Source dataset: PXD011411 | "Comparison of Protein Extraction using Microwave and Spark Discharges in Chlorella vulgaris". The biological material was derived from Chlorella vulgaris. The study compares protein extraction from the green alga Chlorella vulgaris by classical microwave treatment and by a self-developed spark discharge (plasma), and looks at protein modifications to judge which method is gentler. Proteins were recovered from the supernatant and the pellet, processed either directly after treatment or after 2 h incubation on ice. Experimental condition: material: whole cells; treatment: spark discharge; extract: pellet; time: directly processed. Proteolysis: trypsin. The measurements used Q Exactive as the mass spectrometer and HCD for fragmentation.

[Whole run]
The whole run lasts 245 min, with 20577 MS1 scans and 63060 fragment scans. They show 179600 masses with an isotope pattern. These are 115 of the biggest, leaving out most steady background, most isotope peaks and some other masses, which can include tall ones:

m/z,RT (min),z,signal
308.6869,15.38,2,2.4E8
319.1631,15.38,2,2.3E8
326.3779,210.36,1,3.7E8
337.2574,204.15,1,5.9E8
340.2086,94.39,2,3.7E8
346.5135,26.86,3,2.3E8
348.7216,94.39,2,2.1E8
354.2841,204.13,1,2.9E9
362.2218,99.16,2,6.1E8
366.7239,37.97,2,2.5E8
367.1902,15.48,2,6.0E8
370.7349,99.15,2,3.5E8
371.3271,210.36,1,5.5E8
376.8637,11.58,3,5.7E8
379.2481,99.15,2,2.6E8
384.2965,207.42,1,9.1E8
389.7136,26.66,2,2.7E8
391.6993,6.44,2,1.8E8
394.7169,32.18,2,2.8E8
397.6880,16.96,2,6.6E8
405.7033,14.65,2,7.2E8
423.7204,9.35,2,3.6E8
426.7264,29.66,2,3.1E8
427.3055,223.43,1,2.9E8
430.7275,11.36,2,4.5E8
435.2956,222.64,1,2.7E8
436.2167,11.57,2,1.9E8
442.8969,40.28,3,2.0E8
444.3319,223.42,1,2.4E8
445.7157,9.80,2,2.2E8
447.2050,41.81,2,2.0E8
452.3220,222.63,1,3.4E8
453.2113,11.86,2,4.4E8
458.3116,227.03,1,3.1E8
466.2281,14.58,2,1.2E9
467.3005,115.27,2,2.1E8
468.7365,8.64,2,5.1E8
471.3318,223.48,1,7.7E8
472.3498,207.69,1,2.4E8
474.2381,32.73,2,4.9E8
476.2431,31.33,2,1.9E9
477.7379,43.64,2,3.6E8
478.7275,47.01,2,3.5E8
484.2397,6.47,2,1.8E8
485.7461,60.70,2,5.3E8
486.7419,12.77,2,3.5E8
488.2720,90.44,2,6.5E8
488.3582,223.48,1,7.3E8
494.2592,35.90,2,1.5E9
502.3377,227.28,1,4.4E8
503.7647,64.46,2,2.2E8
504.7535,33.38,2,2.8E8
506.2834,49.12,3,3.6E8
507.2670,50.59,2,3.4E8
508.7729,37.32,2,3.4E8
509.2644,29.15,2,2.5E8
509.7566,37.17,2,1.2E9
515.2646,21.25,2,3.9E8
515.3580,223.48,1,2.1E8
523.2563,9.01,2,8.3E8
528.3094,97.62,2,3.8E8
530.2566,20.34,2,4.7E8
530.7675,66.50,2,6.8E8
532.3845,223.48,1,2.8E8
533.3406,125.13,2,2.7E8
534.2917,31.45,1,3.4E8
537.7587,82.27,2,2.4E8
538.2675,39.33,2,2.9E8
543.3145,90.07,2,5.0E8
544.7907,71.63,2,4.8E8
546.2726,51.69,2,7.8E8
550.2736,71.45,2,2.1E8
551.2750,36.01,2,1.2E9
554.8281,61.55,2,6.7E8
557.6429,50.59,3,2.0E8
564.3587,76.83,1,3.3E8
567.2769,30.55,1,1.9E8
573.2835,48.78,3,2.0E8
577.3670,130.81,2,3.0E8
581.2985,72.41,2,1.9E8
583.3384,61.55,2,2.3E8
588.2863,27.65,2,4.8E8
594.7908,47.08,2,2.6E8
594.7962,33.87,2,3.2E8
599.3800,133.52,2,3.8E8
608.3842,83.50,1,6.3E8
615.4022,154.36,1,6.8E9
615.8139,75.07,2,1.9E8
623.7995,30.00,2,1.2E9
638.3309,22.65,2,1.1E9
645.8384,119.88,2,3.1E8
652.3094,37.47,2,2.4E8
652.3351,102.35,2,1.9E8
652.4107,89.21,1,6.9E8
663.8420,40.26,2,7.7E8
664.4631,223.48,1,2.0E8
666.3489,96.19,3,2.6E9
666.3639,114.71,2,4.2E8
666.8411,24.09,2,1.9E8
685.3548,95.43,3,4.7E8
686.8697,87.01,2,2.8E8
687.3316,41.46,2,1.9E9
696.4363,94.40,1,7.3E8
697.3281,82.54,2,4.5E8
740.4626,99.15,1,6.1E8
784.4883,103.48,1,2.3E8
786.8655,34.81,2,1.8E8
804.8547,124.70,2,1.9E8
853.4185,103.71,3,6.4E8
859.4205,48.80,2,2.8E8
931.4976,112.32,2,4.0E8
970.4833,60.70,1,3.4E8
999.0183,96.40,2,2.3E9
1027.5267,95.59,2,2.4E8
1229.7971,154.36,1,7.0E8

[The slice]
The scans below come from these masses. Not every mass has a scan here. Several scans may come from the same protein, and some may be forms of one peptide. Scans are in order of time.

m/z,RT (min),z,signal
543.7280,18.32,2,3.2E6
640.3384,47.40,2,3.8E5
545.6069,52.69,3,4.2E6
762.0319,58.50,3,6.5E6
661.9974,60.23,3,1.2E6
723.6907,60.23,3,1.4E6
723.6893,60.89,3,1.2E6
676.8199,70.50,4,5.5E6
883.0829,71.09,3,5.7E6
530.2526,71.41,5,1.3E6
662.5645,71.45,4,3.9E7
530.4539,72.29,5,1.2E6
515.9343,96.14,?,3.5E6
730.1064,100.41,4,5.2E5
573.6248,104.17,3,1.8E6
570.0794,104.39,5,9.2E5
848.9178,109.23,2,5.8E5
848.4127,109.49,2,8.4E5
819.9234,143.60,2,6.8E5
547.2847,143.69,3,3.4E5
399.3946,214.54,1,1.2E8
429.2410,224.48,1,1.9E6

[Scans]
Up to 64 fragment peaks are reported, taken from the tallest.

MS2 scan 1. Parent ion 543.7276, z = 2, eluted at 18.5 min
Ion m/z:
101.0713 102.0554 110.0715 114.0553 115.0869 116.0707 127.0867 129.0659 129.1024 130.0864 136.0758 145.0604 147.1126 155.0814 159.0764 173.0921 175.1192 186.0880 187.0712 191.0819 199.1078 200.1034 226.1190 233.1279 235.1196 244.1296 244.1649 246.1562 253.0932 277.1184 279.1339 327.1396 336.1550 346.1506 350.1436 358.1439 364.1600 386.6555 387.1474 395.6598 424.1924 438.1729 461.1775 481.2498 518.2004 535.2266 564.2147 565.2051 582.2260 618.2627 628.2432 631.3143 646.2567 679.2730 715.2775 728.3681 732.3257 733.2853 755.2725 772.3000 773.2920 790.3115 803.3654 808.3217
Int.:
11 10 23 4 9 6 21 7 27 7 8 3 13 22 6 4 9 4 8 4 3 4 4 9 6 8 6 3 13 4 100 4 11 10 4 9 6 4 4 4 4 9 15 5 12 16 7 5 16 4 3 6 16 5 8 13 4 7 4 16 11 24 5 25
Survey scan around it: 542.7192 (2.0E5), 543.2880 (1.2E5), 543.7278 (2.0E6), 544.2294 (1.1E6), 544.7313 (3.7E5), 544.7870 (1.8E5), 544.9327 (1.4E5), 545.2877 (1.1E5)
Putative IDs:
1. EPHDGQSGPY	low
Matched peaks:
immonium Q: 101.0713
a1: 102.0554
immonium H: 110.0715
internal GP-CO: 127.0867
immonium Y: 136.0758
internal SG: 145.0604
internal GP: 155.0814
internal GQ: 186.0880
a2: 199.1078
internal PH: 235.1196
internal HD: 253.0932
y2: 279.1339
y3: 336.1550
b3-H2O: 346.1506
internal PHD: 350.1436
b3: 364.1600
b8-H2O++: 395.6598
internal HDGQ: 438.1729
b4-H2O: 461.1775
b5-H2O: 518.2004
internal PHDGQ: 535.2266
b6-H2O: 646.2567
b7-H2O: 733.2853
b8-H2O: 790.3115
b8: 808.3217

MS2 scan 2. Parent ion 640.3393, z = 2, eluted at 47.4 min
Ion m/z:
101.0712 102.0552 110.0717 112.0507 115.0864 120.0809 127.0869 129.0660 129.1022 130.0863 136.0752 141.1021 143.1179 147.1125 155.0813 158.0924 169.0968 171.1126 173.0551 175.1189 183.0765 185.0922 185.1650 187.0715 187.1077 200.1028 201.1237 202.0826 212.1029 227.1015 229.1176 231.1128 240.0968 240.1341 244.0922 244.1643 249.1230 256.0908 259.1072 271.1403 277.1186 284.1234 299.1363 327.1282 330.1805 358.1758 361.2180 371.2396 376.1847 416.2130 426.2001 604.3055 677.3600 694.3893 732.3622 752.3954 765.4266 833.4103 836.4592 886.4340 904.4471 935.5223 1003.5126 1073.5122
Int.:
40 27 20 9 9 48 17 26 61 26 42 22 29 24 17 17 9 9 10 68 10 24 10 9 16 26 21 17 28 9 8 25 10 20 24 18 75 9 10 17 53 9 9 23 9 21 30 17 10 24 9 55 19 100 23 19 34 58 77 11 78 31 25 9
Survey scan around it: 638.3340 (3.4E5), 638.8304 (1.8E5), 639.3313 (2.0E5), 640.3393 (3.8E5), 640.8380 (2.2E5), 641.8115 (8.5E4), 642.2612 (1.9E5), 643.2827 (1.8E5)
Putative IDs:
1. TN(deam)GAVAAPPEPVR	high
Matched peaks:
immonium E: 102.0552
y1-NH3: 158.0924
y1: 175.1189
internal AAP: 240.1341
internal N(deam)GA: 244.0922
b3-H2O: 256.0908
b4-H2O: 327.1282
y3: 371.2396
b5-H2O: 426.2001
y6-NH3: 677.3600
y6: 694.3893
y7: 765.4266
y8: 836.4592
y9: 935.5223

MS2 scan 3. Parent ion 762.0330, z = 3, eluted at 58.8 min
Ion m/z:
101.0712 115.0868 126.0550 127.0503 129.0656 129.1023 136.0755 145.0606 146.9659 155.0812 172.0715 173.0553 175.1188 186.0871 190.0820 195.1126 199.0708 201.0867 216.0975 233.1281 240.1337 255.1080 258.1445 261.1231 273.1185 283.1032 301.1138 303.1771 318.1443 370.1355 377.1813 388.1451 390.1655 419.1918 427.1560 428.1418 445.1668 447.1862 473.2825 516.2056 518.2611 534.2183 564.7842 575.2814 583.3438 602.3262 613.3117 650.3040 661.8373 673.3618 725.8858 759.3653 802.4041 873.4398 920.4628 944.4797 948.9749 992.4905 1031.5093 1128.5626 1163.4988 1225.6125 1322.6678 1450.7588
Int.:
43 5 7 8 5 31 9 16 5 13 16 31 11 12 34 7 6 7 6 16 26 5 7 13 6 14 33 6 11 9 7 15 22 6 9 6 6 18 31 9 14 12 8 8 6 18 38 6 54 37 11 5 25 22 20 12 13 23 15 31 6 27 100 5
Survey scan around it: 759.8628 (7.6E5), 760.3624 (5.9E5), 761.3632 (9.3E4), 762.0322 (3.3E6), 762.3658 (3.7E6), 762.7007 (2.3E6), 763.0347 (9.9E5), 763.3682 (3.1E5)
Putative IDs:
1. DGQSGPYEKPPPSAAEAEGLQR	very high
Matched peaks:
immonium Q: 101.0712
immonium Y: 136.0755
a2: 145.0606
internal GP: 155.0812
b2: 173.0553
y1: 175.1188
internal GQ: 186.0871
internal PP: 195.1126
internal AE: 201.0867
internal QS: 216.0975
internal PY-CO: 233.1281
internal EK-H2O: 240.1337
internal EK: 258.1445
internal PY: 261.1231
a3: 273.1185
b3-H2O: 283.1032
b3: 301.1138
y2: 303.1771
internal GPY: 318.1443
b4-H2O: 370.1355
b4: 388.1451
internal PYE: 390.1655
b5-H2O: 427.1560
b5-NH3: 428.1418
b5: 445.1668
internal GPYE: 447.1862
y4: 473.2825
internal PYEK: 518.2611
y11++: 564.7842
y5: 602.3262
y12++: 613.3117
y13++: 661.8373
y6: 673.3618
y14++: 725.8858
y7: 802.4041
y8: 873.4398
y17++: 920.4628
y9: 944.4797
y18++: 948.9749
y19++: 992.4905
y10: 1031.5093
y11: 1128.5626
y12: 1225.6125
y13: 1322.6678
y14: 1450.7588

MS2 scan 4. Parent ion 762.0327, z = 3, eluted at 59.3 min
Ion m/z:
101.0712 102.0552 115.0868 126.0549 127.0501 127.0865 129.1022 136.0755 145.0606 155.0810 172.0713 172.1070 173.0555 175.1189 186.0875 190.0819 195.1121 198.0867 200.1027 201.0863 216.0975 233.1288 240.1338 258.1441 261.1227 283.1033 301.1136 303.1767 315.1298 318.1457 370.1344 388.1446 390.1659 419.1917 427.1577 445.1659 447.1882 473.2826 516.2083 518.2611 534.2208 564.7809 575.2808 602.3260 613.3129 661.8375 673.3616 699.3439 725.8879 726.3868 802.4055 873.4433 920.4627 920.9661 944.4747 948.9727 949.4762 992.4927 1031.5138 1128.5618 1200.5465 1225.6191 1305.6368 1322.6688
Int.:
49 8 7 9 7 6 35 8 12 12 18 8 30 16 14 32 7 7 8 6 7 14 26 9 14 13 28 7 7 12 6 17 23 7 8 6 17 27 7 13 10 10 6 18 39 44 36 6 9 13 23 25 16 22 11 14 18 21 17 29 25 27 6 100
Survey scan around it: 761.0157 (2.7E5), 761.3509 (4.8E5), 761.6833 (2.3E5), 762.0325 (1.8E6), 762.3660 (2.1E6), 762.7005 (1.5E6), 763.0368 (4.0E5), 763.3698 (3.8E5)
The same precursor as scan 3. The peaks in common include scan 3's y12, y12++, y13, y13++, y14++, y17++, y18++ and y19++.
Putative IDs:
1. DGQSGPYEKPPPSAAEAEGLQR	very high
Matched peaks:
immonium Q: 101.0712
immonium E: 102.0552
internal GP-CO: 127.0865
immonium Y: 136.0755
a2: 145.0606
internal GP: 155.0810
b2: 173.0555
y1: 175.1189
internal GQ: 186.0875
internal PP: 195.1121
internal QS-H2O: 198.0867
internal AE: 201.0863
internal QS: 216.0975
internal PY-CO: 233.1288
internal EK-H2O: 240.1338
internal EK: 258.1441
internal PY: 261.1227
b3-H2O: 283.1033
b3: 301.1136
y2: 303.1767
internal GPY: 318.1457
b4-H2O: 370.1344
b4: 388.1446
internal PYE: 390.1659
b5-H2O: 427.1577
b5: 445.1659
internal GPYE: 447.1882
y4: 473.2826
internal PYEK: 518.2611
y11++: 564.7809
y5: 602.3260
y12++: 613.3129
y13++: 661.8375
y6: 673.3616
y14++: 725.8879
y14++ isotope: 726.3868
y7: 802.4055
y8: 873.4433
y17++: 920.4627
y17++ isotope: 920.9661
y9: 944.4747
y18++: 948.9727
y18++ isotope: 949.4762
y19++: 992.4927
y10: 1031.5138
y11: 1128.5618
y12: 1225.6191
y13-NH3: 1305.6368
y13: 1322.6688

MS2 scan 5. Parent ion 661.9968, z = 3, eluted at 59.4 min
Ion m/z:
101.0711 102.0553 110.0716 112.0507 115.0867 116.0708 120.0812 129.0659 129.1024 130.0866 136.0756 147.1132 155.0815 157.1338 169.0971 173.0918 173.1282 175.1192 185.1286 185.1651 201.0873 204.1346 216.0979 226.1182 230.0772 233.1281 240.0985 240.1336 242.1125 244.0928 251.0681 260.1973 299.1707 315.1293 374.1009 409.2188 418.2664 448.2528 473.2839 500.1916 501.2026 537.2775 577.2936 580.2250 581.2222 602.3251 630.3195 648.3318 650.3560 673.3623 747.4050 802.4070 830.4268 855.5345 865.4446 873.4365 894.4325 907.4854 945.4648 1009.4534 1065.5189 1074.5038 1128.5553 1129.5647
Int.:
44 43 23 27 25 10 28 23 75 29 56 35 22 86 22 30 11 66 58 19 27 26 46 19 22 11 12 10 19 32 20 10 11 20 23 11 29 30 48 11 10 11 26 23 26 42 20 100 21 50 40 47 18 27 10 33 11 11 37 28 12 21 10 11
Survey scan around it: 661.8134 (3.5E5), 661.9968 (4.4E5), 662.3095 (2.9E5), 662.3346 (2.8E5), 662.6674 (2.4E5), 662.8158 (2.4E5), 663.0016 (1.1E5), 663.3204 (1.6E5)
Against scan 4, this peptide measures about 300.11 Da lighter. Recurring here: scan 4's y1, y4, y5, y6, y7, y8 and y11.
Putative IDs:
1. SGPYEKPPPSAAEAEGLQR	high
Matched peaks:
immonium Q: 101.0711
immonium E: 102.0553
immonium Y: 136.0756
y1: 175.1192
b3: 242.1125
internal GLQ: 299.1707
y4: 473.2839
y5: 602.3251
y6: 673.3623
y7: 802.4070
y8: 873.4365
y11: 1128.5553
y11 isotope: 1129.5647

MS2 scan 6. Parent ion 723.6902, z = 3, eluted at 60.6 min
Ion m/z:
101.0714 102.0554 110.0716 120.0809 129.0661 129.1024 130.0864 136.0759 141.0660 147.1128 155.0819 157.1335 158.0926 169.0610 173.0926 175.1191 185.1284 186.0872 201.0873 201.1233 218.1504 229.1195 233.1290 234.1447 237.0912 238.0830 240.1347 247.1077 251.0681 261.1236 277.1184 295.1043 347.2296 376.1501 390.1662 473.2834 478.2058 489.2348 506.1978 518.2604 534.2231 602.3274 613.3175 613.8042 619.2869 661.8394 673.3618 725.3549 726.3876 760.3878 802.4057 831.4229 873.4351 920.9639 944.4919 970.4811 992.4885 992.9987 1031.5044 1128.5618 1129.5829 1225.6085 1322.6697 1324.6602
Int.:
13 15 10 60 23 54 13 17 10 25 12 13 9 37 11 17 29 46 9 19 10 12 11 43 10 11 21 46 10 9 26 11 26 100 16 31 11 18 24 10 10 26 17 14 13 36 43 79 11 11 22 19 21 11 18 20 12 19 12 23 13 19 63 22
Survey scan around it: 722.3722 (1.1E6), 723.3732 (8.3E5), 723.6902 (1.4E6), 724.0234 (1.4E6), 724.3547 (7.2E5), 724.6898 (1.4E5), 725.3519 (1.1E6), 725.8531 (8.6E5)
Relative to scan 4, the neutral mass is about 115.03 Da lighter. The peaks in common include that scan's y8, y9, y10, y11, y12++, y13, y13++ and y19++. Shifted by that mass: scan 4's b3 to 186.0872 (b2 here).
Putative IDs:
1. GQSGPYEKPPPSAAEAEGLQR	very high
Matched peaks:
immonium Q: 101.0714
immonium E: 102.0554
immonium Y: 136.0759
a2: 158.0926
b2-NH3: 169.0610
y1: 175.1191
b2: 186.0872
internal PYE: 390.1662
y4: 473.2834
internal PYEK: 518.2604
y5: 602.3274
y12++: 613.3175
y13++: 661.8394
y6: 673.3618
y7: 802.4057
y8: 873.4351
y9: 944.4919
y19++: 992.4885
y19++ isotope: 992.9987
y10: 1031.5044
y11: 1128.5618
y13: 1322.6697

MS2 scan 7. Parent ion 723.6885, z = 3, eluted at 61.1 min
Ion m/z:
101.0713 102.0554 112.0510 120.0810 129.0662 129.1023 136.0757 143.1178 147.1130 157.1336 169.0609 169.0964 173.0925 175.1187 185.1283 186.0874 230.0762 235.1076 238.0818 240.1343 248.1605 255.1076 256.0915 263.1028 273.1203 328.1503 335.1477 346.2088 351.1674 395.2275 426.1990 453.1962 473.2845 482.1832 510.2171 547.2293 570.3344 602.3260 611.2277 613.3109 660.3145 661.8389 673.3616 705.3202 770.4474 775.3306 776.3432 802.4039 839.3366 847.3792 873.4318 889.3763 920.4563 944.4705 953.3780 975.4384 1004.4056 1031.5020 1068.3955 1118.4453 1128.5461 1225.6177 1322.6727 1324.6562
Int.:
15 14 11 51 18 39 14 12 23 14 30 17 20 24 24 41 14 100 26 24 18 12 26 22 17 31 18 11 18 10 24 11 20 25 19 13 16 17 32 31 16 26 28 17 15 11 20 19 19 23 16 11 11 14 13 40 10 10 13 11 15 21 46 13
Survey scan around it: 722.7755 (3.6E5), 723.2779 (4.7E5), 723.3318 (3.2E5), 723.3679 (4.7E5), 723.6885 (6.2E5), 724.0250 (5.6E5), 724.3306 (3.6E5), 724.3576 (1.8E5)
The same precursor as scan 6. Shared peaks include scan 6's y7, y8, y9, y10, y11, y12++, y13 and y13++.
Putative IDs:
1. GQSGPYEKPPPSAAEAEGLQR	very high
Matched peaks:
immonium Q: 101.0713
immonium E: 102.0554
immonium Y: 136.0757
b2-NH3: 169.0609
y1: 175.1187
b2: 186.0874
b3-H2O: 255.1076
b3-NH3: 256.0915
b3: 273.1203
y4: 473.2845
y5: 602.3260
y12++: 613.3109
y13++: 661.8389
y6: 673.3616
y7: 802.4039
b8: 847.3792
y8: 873.4318
y17++: 920.4563
y9: 944.4705
y10: 1031.5020
y11: 1128.5461
y12: 1225.6177
y13: 1322.6727

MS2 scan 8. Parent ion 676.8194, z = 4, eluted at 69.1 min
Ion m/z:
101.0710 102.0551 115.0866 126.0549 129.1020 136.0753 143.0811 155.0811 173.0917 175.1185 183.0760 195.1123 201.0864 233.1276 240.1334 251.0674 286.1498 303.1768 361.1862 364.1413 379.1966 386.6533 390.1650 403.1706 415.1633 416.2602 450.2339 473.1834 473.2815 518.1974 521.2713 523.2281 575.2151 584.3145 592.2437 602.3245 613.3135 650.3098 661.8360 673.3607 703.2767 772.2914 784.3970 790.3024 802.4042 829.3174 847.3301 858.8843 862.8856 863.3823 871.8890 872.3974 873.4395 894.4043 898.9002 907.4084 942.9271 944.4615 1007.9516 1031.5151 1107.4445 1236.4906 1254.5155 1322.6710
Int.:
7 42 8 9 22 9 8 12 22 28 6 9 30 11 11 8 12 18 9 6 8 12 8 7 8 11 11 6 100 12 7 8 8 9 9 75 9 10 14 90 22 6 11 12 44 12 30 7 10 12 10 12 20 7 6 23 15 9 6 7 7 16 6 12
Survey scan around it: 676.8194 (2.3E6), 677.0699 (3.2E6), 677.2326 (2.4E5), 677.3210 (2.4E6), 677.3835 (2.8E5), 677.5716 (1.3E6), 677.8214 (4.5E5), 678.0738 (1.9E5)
Relative to scan 3, this peptide measures about 420.17 Da heavier. Shared peaks include that scan's y5, y6, y7, y8, y10, y12++, y13 and y13++.
Putative IDs:
1. (cam)-EPHDGQSGPYEKPPPSAAEAEGLQR	low
2. EPH(cam)DGQSGPYEKPPPSAAEAEGLQR	very low
3. E(cam)PHDGQSGPYEKPPPSAAEAEGLQR	very low
Matched peaks (first sequence):
immonium Q: 101.0710
immonium E: 102.0551
internal AA-CO: 115.0866
immonium Y: 136.0753
internal AA: 143.0811
internal GP: 155.0811
internal AE-CO: 173.0917
y1: 175.1185
internal AE-H2O: 183.0760
internal PP: 195.1123
internal AE: 201.0864
y2-NH3: 286.1498
y2: 303.1768
internal PPPS: 379.1966
internal PYE: 390.1650
b3-H2O: 403.1706
y3: 416.2602
internal PPPSA: 450.2339
b9-NH3++: 473.1834
y4: 473.2815
b4-H2O: 518.1974
internal PPPSAA: 521.2713
b5-H2O: 575.2151
y5-H2O: 584.3145
y5: 602.3245
y12++: 613.3135
y13++: 661.8360
y6: 673.3607
b6-H2O: 703.2767
y7-H2O: 784.3970
b7-H2O: 790.3024
y7: 802.4042
b8-H2O: 847.3301
b16-H2O++: 871.8890
b16-H2O++ isotope: 872.3974
y8: 873.4395
b17-H2O++: 907.4084
b18-H2O++: 942.9271
y10: 1031.5151
b10-H2O: 1107.4445
b11-H2O: 1236.4906
y13: 1322.6710

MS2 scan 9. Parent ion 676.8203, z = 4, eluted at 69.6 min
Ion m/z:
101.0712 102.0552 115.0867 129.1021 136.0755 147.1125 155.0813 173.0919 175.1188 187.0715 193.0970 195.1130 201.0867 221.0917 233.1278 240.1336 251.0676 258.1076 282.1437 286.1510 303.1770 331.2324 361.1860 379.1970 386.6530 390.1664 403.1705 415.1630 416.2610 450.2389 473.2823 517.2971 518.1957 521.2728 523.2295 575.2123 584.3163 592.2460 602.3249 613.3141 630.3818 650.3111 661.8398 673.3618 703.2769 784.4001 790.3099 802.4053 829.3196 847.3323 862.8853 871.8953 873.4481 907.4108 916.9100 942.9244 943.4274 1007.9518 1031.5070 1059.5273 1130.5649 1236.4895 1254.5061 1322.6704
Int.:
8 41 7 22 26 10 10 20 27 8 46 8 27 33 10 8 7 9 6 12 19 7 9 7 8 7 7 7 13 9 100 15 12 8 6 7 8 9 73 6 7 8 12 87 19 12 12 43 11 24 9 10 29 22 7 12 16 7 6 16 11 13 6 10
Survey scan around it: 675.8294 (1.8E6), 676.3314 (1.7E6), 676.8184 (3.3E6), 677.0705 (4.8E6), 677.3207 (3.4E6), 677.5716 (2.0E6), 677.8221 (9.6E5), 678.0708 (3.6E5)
Relative to scan 3, the neutral mass is about 420.17 Da heavier. Recurring here: that scan's y5, y6, y7, y8, y10, y12++, y13 and y13++.
Putative IDs:
1. (cam)-EPHDGQSGPYEKPPPSAAEAEGLQR	moderate
2. EPH(cam)DGQSGPYEKPPPSAAEAEGLQR	very low
Matched peaks (first sequence):
immonium Q: 101.0712
immonium E: 102.0552
immonium Y: 136.0755
internal GP: 155.0813
internal AE-CO: 173.0919
y1: 175.1188
b1: 187.0715
internal PP: 195.1130
internal AE: 201.0867
internal AEG: 258.1076
internal PPS: 282.1437
y2-NH3: 286.1510
y2: 303.1770
internal PPPS: 379.1970
internal PYE: 390.1664
b3-H2O: 403.1705
y3: 416.2610
y4: 473.2823
b4-H2O: 518.1957
internal PPPSAA: 521.2728
y5-H2O: 584.3163
y5: 602.3249
y12++: 613.3141
y13++: 661.8398
y6: 673.3618
b6-H2O: 703.2769
y7-H2O: 784.4001
b7-H2O: 790.3099
y7: 802.4053
b8-H2O: 847.3323
b16-H2O++: 871.8953
y8: 873.4481
b17-H2O++: 907.4108
b18-H2O++: 942.9244
b18-NH3++: 943.4274
y10: 1031.5070
b11-H2O: 1236.4895
b11: 1254.5061
y13: 1322.6704

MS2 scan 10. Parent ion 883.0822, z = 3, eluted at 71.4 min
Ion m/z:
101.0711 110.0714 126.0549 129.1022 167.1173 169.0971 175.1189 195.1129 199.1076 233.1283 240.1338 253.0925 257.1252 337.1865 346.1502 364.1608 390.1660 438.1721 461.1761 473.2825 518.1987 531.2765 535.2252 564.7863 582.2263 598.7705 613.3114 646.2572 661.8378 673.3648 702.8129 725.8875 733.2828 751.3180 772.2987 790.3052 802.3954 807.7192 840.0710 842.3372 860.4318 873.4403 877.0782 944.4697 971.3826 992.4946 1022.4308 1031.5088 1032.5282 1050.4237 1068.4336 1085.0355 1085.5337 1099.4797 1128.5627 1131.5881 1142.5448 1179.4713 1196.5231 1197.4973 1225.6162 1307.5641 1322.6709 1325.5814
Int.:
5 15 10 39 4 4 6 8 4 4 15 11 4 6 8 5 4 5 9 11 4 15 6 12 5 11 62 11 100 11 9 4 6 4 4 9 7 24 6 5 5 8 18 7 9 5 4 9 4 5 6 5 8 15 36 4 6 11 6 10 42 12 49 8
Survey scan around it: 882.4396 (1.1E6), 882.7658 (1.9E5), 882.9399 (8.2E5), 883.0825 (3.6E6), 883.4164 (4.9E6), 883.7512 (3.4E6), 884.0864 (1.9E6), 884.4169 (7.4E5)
Compared with scan 3, this peptide measures about 363.15 Da heavier. Recurring here: scan 3's y11, y11++, y12, y12++, y13, y13++, y14++ and y19++.
Putative IDs:
1. EPHDGQSGPYEKPPPSAAEAEGLQR	very high
Matched peaks:
immonium Q: 101.0711
immonium H: 110.0714
internal PP-CO: 167.1173
y1: 175.1189
internal PP: 195.1129
a2: 199.1076
internal HD: 253.0925
y6++: 337.1865
b3-H2O: 346.1502
b3: 364.1608
internal PYE: 390.1660
internal HDGQ: 438.1721
b4-H2O: 461.1761
y4: 473.2825
b5-H2O: 518.1987
internal PHDGQ: 535.2252
y11++: 564.7863
y12++: 613.3114
b6-H2O: 646.2572
y13++: 661.8378
y6: 673.3648
b13-H2O++: 702.8129
y14++: 725.8875
b7-H2O: 733.2828
b8-H2O: 790.3052
y7: 802.3954
y23+++: 807.7192
y24+++: 840.0710
y8: 873.4403
precursor-H2O+++: 877.0782
y9: 944.4697
y19++: 992.4946
y10: 1031.5088
b10-H2O: 1050.4237
b10: 1068.4336
y21++: 1085.0355
y21++ isotope: 1085.5337
y11: 1128.5627
y22++: 1142.5448
b11-H2O: 1179.4713
y12: 1225.6162
b12-H2O: 1307.5641
y13: 1322.6709
b12: 1325.5814

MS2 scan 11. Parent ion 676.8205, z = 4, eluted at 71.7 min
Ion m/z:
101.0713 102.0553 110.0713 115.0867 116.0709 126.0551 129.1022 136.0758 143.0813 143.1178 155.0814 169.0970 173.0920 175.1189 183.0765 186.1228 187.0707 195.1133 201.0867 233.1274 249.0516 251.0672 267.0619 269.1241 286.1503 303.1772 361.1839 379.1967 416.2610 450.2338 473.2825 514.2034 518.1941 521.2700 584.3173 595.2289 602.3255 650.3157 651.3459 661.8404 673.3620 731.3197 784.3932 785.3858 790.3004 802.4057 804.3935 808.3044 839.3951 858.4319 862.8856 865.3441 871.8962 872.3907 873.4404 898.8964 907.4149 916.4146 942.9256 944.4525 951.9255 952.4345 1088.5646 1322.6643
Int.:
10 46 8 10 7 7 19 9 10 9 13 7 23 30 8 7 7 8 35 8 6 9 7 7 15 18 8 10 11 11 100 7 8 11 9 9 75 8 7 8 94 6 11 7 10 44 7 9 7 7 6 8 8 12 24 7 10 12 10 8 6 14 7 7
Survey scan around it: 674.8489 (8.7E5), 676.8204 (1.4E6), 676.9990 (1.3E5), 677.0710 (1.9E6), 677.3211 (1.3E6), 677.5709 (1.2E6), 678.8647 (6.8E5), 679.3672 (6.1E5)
Putative IDs:
1. (cam)-EPHDGQSGPYEKPPPSAAEAEGLQR	very low
Matched peaks:
immonium Q: 101.0713
immonium E: 102.0553
immonium H: 110.0713
internal AA-CO: 115.0867
immonium Y: 136.0758
internal AA: 143.0813
internal GP: 155.0814
internal AE-CO: 173.0920
y1: 175.1189
internal AE-H2O: 183.0765
b1: 187.0707
internal PP: 195.1133
internal AE: 201.0867
y2-NH3: 286.1503
y2: 303.1772
internal PPPS: 379.1967
y3: 416.2610
internal PPPSA: 450.2338
y4: 473.2825
b4-H2O: 518.1941
internal PPPSAA: 521.2700
y5-H2O: 584.3173
y5: 602.3255
y13++: 661.8404
y6: 673.3620
b13-H2O++: 731.3197
y7-H2O: 784.3932
y7: 802.4057
b8: 865.3441
b16-H2O++: 871.8962
b16-NH3++: 872.3907
y8: 873.4404
b17-H2O++: 907.4149
b17++: 916.4146
b18-H2O++: 942.9256
b18++: 951.9255
b18++ isotope: 952.4345
y13: 1322.6643

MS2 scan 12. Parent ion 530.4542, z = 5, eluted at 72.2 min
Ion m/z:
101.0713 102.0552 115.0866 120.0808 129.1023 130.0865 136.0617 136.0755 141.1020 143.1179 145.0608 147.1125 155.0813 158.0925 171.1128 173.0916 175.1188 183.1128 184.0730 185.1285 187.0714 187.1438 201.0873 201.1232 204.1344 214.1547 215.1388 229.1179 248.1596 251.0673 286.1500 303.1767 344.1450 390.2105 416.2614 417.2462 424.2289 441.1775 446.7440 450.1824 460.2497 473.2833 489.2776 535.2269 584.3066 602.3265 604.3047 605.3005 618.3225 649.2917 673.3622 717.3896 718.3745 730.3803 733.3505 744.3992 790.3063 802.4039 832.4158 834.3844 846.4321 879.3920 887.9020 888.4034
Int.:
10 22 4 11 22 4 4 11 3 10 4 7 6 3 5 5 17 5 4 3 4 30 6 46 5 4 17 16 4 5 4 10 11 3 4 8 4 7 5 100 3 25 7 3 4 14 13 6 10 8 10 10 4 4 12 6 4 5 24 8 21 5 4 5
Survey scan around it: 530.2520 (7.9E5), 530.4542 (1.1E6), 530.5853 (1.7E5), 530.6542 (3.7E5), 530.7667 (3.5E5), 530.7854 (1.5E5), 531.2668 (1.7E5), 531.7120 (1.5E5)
Putative IDs:
1. EPHDGQSGPYEKPPPSAAEAEGLQR at M+1	high
Matched peaks:
immonium Q: 101.0713
a1: 102.0552
immonium Y: 136.0755
y1-NH3: 158.0925
y1: 175.1188
y2-NH3: 286.1500
y2: 303.1767
y3: 416.2614
y4: 473.2833
internal PHDGQ: 535.2269
y5: 602.3265
y12-H2O++: 604.3047
y6: 673.3622
b8-H2O: 790.3063
y7: 802.4039
b17-NH3++: 879.3920
b17++: 887.9020
b17++ isotope: 888.4034

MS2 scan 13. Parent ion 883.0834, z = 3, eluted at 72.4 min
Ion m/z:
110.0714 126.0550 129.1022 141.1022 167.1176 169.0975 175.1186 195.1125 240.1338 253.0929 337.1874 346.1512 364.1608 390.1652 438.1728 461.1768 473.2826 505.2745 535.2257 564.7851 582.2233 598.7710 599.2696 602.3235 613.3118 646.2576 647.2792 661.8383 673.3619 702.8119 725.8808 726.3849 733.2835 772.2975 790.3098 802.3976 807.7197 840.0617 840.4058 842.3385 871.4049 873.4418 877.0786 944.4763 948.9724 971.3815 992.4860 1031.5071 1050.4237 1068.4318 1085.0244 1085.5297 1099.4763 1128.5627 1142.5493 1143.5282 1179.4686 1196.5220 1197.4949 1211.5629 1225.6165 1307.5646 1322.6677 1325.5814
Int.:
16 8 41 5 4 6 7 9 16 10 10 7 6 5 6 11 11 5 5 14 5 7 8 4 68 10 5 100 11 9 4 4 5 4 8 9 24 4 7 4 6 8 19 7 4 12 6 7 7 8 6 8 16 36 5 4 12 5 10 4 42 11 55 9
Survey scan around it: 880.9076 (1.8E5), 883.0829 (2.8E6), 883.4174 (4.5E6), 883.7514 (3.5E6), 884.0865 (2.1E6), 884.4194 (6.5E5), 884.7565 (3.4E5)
Same precursor as scan 10. Shared peaks include scan 10's y12++, y13, y13++, y14++, y19++, y21++, y22++ and y23+++.
Putative IDs:
1. EPHDGQSGPYEKPPPSAAEAEGLQR	very high
Matched peaks:
immonium H: 110.0714
internal PP-CO: 167.1176
y1: 175.1186
internal PP: 195.1125
internal HD: 253.0929
y6++: 337.1874
b3-H2O: 346.1512
b3: 364.1608
internal PYE: 390.1652
internal HDGQ: 438.1728
b4-H2O: 461.1768
y4: 473.2826
internal PHDGQ: 535.2257
y11++: 564.7851
y5: 602.3235
y12++: 613.3118
b6-H2O: 646.2576
y13++: 661.8383
y6: 673.3619
b13-H2O++: 702.8119
y14++: 725.8808
y14++ isotope: 726.3849
b7-H2O: 733.2835
b8-H2O: 790.3098
y7: 802.3976
y23+++: 807.7197
y8: 873.4418
precursor-H2O+++: 877.0786
y9: 944.4763
y18++: 948.9724
y19++: 992.4860
y10: 1031.5071
b10-H2O: 1050.4237
b10: 1068.4318
y21++: 1085.0244
y21++ isotope: 1085.5297
y11: 1128.5627
y22++: 1142.5493
b11-H2O: 1179.4686
y12: 1225.6165
b12-H2O: 1307.5646
y13: 1322.6677
b12: 1325.5814

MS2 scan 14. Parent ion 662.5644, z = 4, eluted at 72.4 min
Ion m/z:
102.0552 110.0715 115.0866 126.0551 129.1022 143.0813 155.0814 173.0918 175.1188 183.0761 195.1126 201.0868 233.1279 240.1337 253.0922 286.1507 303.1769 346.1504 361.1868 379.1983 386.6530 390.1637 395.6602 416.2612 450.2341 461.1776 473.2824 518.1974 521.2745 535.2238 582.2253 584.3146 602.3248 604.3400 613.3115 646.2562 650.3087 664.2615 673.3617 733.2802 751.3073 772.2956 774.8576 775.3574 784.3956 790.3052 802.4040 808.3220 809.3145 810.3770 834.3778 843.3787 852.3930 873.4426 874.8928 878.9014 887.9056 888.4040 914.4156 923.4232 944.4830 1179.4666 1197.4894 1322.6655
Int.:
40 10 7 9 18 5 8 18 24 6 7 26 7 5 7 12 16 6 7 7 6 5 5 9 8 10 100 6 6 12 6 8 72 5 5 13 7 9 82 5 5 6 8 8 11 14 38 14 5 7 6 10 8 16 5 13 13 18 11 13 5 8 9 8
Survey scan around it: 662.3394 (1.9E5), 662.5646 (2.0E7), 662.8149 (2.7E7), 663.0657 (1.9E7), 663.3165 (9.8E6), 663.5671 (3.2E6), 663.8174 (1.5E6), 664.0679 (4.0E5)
Same neutral mass as scan 13, at another charge and at about the same time. Recurring here: scan 13's y4, y5, y6, y7, y8, y9, y12++ and y13.
Putative IDs:
1. EPHDGQSGPYEKPPPSAAEAEGLQR	very high
Matched peaks:
a1: 102.0552
immonium H: 110.0715
internal AA-CO: 115.0866
internal AA: 143.0813
internal GP: 155.0814
internal AE-CO: 173.0918
y1: 175.1188
internal AE-H2O: 183.0761
internal PP: 195.1126
internal AE: 201.0868
internal HD: 253.0922
y2-NH3: 286.1507
y2: 303.1769
b3-H2O: 346.1504
internal PPPS: 379.1983
internal PYE: 390.1637
b8-H2O++: 395.6602
y3: 416.2612
internal PPPSA: 450.2341
b4-H2O: 461.1776
y4: 473.2824
b5-H2O: 518.1974
internal PPPSAA: 521.2745
internal PHDGQ: 535.2238
y5-H2O: 584.3146
y5: 602.3248
y12++: 613.3115
b6-H2O: 646.2562
b6: 664.2615
y6: 673.3617
b7: 751.3073
y7-H2O: 784.3956
b8-H2O: 790.3052
y7: 802.4040
b8: 808.3220
b16-H2O++: 843.3787
b16++: 852.3930
y8: 873.4426
b17-H2O++: 878.9014
b17++: 887.9056
b17++ isotope: 888.4040
b18-H2O++: 914.4156
b18++: 923.4232
y9: 944.4830
b11-H2O: 1179.4666
b11: 1197.4894
y13: 1322.6655

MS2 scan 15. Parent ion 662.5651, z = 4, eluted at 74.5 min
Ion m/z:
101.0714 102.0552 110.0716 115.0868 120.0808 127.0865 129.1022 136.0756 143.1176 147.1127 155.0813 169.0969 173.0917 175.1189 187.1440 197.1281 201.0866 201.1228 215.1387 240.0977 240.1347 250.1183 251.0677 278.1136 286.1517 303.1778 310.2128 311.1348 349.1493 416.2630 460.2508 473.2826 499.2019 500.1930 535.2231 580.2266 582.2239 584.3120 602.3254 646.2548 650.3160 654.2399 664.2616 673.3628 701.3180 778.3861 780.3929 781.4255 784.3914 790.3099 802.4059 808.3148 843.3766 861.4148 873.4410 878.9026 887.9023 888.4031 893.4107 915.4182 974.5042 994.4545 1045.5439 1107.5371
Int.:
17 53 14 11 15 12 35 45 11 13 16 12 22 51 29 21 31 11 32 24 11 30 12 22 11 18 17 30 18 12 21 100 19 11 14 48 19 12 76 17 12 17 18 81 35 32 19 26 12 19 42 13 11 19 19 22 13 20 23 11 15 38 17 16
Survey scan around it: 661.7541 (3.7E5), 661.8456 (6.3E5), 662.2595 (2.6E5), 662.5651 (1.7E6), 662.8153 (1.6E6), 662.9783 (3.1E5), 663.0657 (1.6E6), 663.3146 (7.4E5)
Same precursor as scan 14, but 2 min later. The peaks in common include scan 14's y1, y2, y3, y4, y5, y6, y7 and y8.
Putative IDs:
1. EPHDGQSGPYEKPPPSAAEAEGLQR	high
Matched peaks:
immonium Q: 101.0714
a1: 102.0552
immonium H: 110.0716
internal GP-CO: 127.0865
immonium Y: 136.0756
internal GP: 155.0813
internal AE-CO: 173.0917
y1: 175.1189
internal AE: 201.0866
b4++: 240.0977
y2-NH3: 286.1517
y2: 303.1778
y3: 416.2630
y4: 473.2826
internal PHDGQ: 535.2231
y5-H2O: 584.3120
y5: 602.3254
b6-H2O: 646.2548
b6: 664.2616
y6: 673.3628
y7-H2O: 784.3914
b8-H2O: 790.3099
y7: 802.4059
b8: 808.3148
b16-H2O++: 843.3766
y8: 873.4410
b17-H2O++: 878.9026
b17++: 887.9023
b17++ isotope: 888.4031

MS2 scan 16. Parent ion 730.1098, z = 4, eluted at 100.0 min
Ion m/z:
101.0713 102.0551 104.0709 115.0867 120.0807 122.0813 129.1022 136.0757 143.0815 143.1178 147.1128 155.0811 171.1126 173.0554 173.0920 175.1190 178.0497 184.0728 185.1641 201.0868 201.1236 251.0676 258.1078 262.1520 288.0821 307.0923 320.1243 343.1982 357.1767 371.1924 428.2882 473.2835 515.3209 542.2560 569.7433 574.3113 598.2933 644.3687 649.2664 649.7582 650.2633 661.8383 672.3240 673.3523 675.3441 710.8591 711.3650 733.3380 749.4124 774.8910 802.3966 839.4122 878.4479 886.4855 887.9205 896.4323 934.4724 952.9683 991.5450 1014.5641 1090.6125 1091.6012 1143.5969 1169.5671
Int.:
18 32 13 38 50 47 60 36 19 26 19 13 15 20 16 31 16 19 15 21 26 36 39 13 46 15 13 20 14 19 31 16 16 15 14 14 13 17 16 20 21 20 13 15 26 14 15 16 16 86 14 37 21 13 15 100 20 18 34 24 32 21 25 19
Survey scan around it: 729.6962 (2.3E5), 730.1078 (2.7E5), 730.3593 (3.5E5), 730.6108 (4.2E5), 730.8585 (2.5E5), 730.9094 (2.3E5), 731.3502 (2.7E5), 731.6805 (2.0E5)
Compared with scan 13, this peptide measures about 270.18 Da heavier. Shared peaks include scan 13's y1, y4 and y13++.
Putative IDs:
1. AAKEPHDGQSGPYEKPPPSAAEAEGLQR	low
Matched peaks:
immonium Q: 101.0713
immonium E: 102.0551
a2: 115.0867
immonium Y: 136.0757
b2: 143.0815
y1: 175.1190
y4: 473.2835
y13++: 661.8383

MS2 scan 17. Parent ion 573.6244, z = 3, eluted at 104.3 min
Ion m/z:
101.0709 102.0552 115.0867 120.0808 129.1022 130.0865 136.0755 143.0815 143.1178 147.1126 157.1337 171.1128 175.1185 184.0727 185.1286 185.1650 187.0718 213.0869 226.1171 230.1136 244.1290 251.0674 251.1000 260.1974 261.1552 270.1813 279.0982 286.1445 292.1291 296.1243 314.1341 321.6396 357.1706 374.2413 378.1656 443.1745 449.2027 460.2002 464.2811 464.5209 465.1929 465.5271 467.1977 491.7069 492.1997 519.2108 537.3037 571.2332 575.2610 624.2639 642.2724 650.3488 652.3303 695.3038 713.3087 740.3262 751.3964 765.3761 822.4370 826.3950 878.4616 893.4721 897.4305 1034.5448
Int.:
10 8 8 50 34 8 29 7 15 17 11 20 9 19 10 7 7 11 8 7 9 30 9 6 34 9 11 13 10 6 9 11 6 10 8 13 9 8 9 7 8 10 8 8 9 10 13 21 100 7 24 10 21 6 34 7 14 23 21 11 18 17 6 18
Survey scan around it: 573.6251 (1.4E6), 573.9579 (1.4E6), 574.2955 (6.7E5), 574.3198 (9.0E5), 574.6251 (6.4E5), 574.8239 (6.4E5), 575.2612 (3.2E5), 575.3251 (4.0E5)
Putative IDs:
1. ELC(cam)APWGTIVAMKDK	very low
2. QAAPPQERKQEQH(ox)R	very low
Matched peaks (first sequence):
a1: 102.0552
y1-H2O: 129.1022
y1-NH3: 130.0865
y1: 147.1126
y2-H2O: 244.1290
y12-NH3++: 650.3488

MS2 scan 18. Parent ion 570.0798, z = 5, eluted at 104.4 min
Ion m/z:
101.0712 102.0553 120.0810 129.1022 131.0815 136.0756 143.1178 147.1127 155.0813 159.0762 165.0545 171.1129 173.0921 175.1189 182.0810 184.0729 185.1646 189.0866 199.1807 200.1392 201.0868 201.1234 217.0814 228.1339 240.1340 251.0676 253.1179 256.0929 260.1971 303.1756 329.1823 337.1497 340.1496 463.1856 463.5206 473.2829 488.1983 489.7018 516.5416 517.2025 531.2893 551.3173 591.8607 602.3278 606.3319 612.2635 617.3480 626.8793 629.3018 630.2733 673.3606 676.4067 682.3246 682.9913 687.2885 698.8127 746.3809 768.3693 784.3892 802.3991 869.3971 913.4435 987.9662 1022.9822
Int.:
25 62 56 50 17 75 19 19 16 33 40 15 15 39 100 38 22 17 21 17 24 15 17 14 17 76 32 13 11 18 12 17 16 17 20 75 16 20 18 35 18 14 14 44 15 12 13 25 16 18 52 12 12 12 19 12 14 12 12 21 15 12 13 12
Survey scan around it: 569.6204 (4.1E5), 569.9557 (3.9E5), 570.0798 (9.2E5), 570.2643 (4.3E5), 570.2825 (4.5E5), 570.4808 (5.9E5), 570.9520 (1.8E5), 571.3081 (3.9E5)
Against scan 15, this peptide measures about 199.13 Da heavier. The peaks in common include that scan's y1, y2, y4, y5, y6 and y7.
Putative IDs:
1. AKEPHDGQSGPYEKPPPSAAEAEGLQR	high
Matched peaks:
immonium Q: 101.0712
immonium E: 102.0553
immonium Y: 136.0756
y1: 175.1189
b2: 200.1392
y2: 303.1756
b3: 329.1823
y4: 473.2829
y5: 602.3278
y6: 673.3606
b20+++: 682.3246
b13++: 698.8127
y7-H2O: 784.3892
y7: 802.3991
b20++: 1022.9822

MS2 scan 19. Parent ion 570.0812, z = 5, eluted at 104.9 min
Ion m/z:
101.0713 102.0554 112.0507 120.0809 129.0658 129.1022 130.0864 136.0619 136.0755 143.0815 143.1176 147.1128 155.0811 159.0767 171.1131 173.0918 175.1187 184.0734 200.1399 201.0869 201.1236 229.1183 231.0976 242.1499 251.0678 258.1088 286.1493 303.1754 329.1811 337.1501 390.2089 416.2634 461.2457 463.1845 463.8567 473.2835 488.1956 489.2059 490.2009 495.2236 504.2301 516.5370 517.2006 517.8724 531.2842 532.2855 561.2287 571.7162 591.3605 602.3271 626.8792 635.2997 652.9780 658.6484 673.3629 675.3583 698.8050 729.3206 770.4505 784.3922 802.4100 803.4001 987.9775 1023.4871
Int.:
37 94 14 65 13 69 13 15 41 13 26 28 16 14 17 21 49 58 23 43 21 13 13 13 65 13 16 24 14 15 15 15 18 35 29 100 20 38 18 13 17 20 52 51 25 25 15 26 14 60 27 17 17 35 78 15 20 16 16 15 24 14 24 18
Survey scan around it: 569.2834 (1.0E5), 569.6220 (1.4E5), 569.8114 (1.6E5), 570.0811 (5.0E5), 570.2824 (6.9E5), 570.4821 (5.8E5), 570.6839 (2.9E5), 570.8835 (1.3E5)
The same precursor as scan 18. Shared peaks include scan 18's b3, b13++, y1, y2, y4, y5, y6 and y7.
Putative IDs:
1. AKEPHDGQSGPYEKPPPSAAEAEGLQR	high
Matched peaks:
immonium Q: 101.0713
immonium E: 102.0554
immonium Y: 136.0755
y1: 175.1187
b2: 200.1399
internal AEG: 258.1088
y2-NH3: 286.1493
y2: 303.1754
b3: 329.1811
y3: 416.2634
y4: 473.2835
b10-H2O++: 495.2236
b10++: 504.2301
y5: 602.3271
b19+++: 658.6484
y6: 673.3629
b13++: 698.8050
y7-H2O: 784.3922
y7: 802.4100

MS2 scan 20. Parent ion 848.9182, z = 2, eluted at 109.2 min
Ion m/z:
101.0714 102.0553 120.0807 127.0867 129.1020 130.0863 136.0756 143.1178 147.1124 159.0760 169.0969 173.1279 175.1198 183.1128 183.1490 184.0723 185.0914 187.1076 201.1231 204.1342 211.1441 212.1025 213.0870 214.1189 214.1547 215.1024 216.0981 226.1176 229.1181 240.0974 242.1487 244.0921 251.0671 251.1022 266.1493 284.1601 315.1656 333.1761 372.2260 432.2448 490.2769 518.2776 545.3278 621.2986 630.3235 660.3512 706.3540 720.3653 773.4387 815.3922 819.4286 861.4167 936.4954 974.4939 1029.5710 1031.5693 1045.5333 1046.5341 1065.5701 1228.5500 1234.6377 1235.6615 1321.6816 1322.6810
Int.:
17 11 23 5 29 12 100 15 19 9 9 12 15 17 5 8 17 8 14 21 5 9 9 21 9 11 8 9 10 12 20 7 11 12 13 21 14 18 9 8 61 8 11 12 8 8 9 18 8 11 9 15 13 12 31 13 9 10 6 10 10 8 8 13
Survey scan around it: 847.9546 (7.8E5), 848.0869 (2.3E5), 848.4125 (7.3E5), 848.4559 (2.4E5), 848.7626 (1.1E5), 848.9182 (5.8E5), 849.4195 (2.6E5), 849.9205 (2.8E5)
Putative IDs:
1. VDYSSDPLLTDPAFR at M+1	high
Matched peaks:
immonium F: 120.0807
immonium Y: 136.0756
y1: 175.1198
a2: 187.1076
b2: 215.1024
y4: 490.2769
y6: 706.3540
y7: 819.4286
y9: 1029.5710

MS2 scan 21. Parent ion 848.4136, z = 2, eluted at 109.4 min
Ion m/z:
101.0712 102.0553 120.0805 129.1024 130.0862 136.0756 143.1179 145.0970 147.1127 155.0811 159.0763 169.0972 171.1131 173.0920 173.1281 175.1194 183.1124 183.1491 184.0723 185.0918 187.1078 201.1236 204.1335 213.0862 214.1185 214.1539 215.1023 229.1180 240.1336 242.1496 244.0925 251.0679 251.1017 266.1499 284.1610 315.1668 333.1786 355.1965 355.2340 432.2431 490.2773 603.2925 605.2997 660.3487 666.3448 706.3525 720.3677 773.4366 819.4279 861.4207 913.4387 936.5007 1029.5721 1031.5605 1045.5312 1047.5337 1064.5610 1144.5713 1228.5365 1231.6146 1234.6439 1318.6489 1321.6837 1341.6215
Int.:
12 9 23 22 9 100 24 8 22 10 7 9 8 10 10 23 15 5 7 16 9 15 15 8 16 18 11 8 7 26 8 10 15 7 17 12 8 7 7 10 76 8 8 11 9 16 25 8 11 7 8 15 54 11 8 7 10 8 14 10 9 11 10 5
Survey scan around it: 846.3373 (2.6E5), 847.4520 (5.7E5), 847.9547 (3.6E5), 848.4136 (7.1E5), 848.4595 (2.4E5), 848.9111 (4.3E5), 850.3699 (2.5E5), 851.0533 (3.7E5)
Putative IDs:
1. VDYSSDPLLTDPAFR	very high
Matched peaks:
immonium F: 120.0805
immonium Y: 136.0756
y1: 175.1194
a2: 187.1078
b2: 215.1023
y4: 490.2773
y5: 605.2997
y6: 706.3525
y7: 819.4279
y9: 1029.5721
y11: 1231.6146
y12: 1318.6489
Another precursor seems to contribute: VTTASGLQYIDLVEGK, charge 2, m/z 847.45; its peaks: y1 147.1127, b2 201.1236, y2 204.1335, y3 333.1786, y4 432.2431, y7 773.4366, y8 936.5007, y9 1064.5610

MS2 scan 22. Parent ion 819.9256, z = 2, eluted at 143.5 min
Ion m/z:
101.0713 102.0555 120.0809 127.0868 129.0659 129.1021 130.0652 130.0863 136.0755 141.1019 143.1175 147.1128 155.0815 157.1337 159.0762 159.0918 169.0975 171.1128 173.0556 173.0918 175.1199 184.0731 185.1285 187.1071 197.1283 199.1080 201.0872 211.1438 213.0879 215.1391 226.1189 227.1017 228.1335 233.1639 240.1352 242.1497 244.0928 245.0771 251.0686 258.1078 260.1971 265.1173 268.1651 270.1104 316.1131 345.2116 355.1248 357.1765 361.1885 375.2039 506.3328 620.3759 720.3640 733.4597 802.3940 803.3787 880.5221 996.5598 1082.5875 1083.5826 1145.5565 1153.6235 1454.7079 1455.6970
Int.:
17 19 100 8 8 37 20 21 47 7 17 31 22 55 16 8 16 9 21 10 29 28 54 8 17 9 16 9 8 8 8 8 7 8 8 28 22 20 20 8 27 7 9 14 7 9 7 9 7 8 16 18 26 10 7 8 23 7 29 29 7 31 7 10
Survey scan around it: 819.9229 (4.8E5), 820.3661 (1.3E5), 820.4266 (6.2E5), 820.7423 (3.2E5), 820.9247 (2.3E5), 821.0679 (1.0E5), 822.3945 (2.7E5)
Putative IDs:
1. LAGDEASDFLNFVIK	very high
Matched peaks:
internal AG-CO: 101.0713
immonium E: 102.0555
immonium F: 120.0809
internal AG: 129.0659
y1-H2O: 129.1021
y1-NH3: 130.0863
y1: 147.1128
a2: 157.1337
internal AS: 159.0762
internal GD: 173.0556
internal EA-CO: 173.0918
b2: 185.1285
internal EA: 201.0872
internal LN: 228.1335
b3: 242.1497
internal AGD: 244.0928
internal DE: 245.0771
y2: 260.1971
internal DEA: 316.1131
b4: 357.1765
internal NFV: 361.1885
internal FLN: 375.2039
y4: 506.3328
y5: 620.3759
y6: 733.4597
y7: 880.5221
y9: 1082.5875
y9 isotope: 1083.5826
y10: 1153.6235
y13: 1454.7079

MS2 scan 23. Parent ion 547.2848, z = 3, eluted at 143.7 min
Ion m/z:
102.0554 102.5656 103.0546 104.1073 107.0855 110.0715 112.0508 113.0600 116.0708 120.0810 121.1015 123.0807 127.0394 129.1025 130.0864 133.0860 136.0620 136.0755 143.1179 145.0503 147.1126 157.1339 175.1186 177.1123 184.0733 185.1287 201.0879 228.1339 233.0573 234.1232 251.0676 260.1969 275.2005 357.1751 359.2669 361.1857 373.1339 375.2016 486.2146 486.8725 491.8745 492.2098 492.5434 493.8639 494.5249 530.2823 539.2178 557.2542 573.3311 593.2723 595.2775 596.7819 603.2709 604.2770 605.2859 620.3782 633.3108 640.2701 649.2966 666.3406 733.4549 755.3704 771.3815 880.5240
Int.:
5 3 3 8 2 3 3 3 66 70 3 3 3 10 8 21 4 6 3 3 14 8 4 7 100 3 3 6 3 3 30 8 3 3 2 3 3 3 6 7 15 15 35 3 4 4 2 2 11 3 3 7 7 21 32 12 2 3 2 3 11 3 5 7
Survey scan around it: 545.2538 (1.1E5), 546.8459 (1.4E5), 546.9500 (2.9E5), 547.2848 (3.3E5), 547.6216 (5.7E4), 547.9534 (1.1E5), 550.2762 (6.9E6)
Putative IDs:
1. LAGDEASDFLNFVIK at M+1	very high
Matched peaks:
immonium E: 102.0554
immonium F: 120.0810
y1-H2O: 129.1025
y1-NH3: 130.0864
y1: 147.1126
a2: 157.1339
b2: 185.1287
y2: 260.1969
b4: 357.1751
y3: 359.2669
internal NFV: 361.1857
internal AGDE: 373.1339
internal FLN: 375.2016
b5: 486.2146
b6: 557.2542
y5: 620.3782
y6: 733.4549
y7: 880.5240

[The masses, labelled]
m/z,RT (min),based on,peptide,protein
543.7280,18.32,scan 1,EPHDGQSGPY (uncertain),"Uncharacterized protein (A0A9D4YXY1), if the peptide is right"
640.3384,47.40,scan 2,TN(deam)GAVAAPPEPVR,Pyruvate phosphate dikinase AMP/ATP-binding domain-containing protein (A0A9D4TNP1)
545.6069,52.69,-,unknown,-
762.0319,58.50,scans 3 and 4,DGQSGPYEKPPPSAAEAEGLQR,Uncharacterized protein (A0A9D4YXY1)
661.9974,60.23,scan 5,SGPYEKPPPSAAEAEGLQR,Uncharacterized protein (A0A9D4YXY1)
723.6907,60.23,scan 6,GQSGPYEKPPPSAAEAEGLQR,Uncharacterized protein (A0A9D4YXY1)
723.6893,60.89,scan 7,GQSGPYEKPPPSAAEAEGLQR,Uncharacterized protein (A0A9D4YXY1)
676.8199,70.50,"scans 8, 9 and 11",(cam)-EPHDGQSGPYEKPPPSAAEAEGLQR (site uncertain),Uncharacterized protein (A0A9D4YXY1)
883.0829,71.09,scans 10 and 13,EPHDGQSGPYEKPPPSAAEAEGLQR,Uncharacterized protein (A0A9D4YXY1)
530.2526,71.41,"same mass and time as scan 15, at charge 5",EPHDGQSGPYEKPPPSAAEAEGLQR,Uncharacterized protein (A0A9D4YXY1)
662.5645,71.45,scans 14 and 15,EPHDGQSGPYEKPPPSAAEAEGLQR,Uncharacterized protein (A0A9D4YXY1)
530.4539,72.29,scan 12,EPHDGQSGPYEKPPPSAAEAEGLQR at M+1,Uncharacterized protein (A0A9D4YXY1)
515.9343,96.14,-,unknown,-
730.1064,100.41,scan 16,AAKEPHDGQSGPYEKPPPSAAEAEGLQR (uncertain),"Uncharacterized protein (A0A9D4YXY1), if the peptide is right"
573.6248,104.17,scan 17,ELC(cam)APWGTIVAMKDK (only a guess),-
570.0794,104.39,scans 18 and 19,AKEPHDGQSGPYEKPPPSAAEAEGLQR,Uncharacterized protein (A0A9D4YXY1)
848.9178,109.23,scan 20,VDYSSDPLLTDPAFR at M+1,Pyruvate phosphate dikinase AMP/ATP-binding domain-containing protein (A0A9D4TNP1)
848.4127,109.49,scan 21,VDYSSDPLLTDPAFR,Pyruvate phosphate dikinase AMP/ATP-binding domain-containing protein (A0A9D4TNP1)
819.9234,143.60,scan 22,LAGDEASDFLNFVIK,Pyruvate phosphate dikinase AMP/ATP-binding domain-containing protein (A0A9D4TNP1)
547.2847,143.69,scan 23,LAGDEASDFLNFVIK at M+1,Pyruvate phosphate dikinase AMP/ATP-binding domain-containing protein (A0A9D4TNP1)
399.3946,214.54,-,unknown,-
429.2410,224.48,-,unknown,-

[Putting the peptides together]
- Scans 2, 20, 21, 22 and 23: 3 peptides of Pyruvate phosphate dikinase AMP/ATP-binding domain-containing protein (D9Q98_005110, A0A9D4TNP1). These scans cover residues 167-181, 320-332 and 1493-1507 of its 1550 residues.
- Scans 3, 4, 5, 6, 7, 9, 10, 12, 13, 14, 15, 18 and 19: 5 peptides of Uncharacterized protein (D9Q98_003956, A0A9D4YXY1). These scans cover residues 37-63 of its 138 residues. Scans 1, 8, 11 and 16 may belong here too.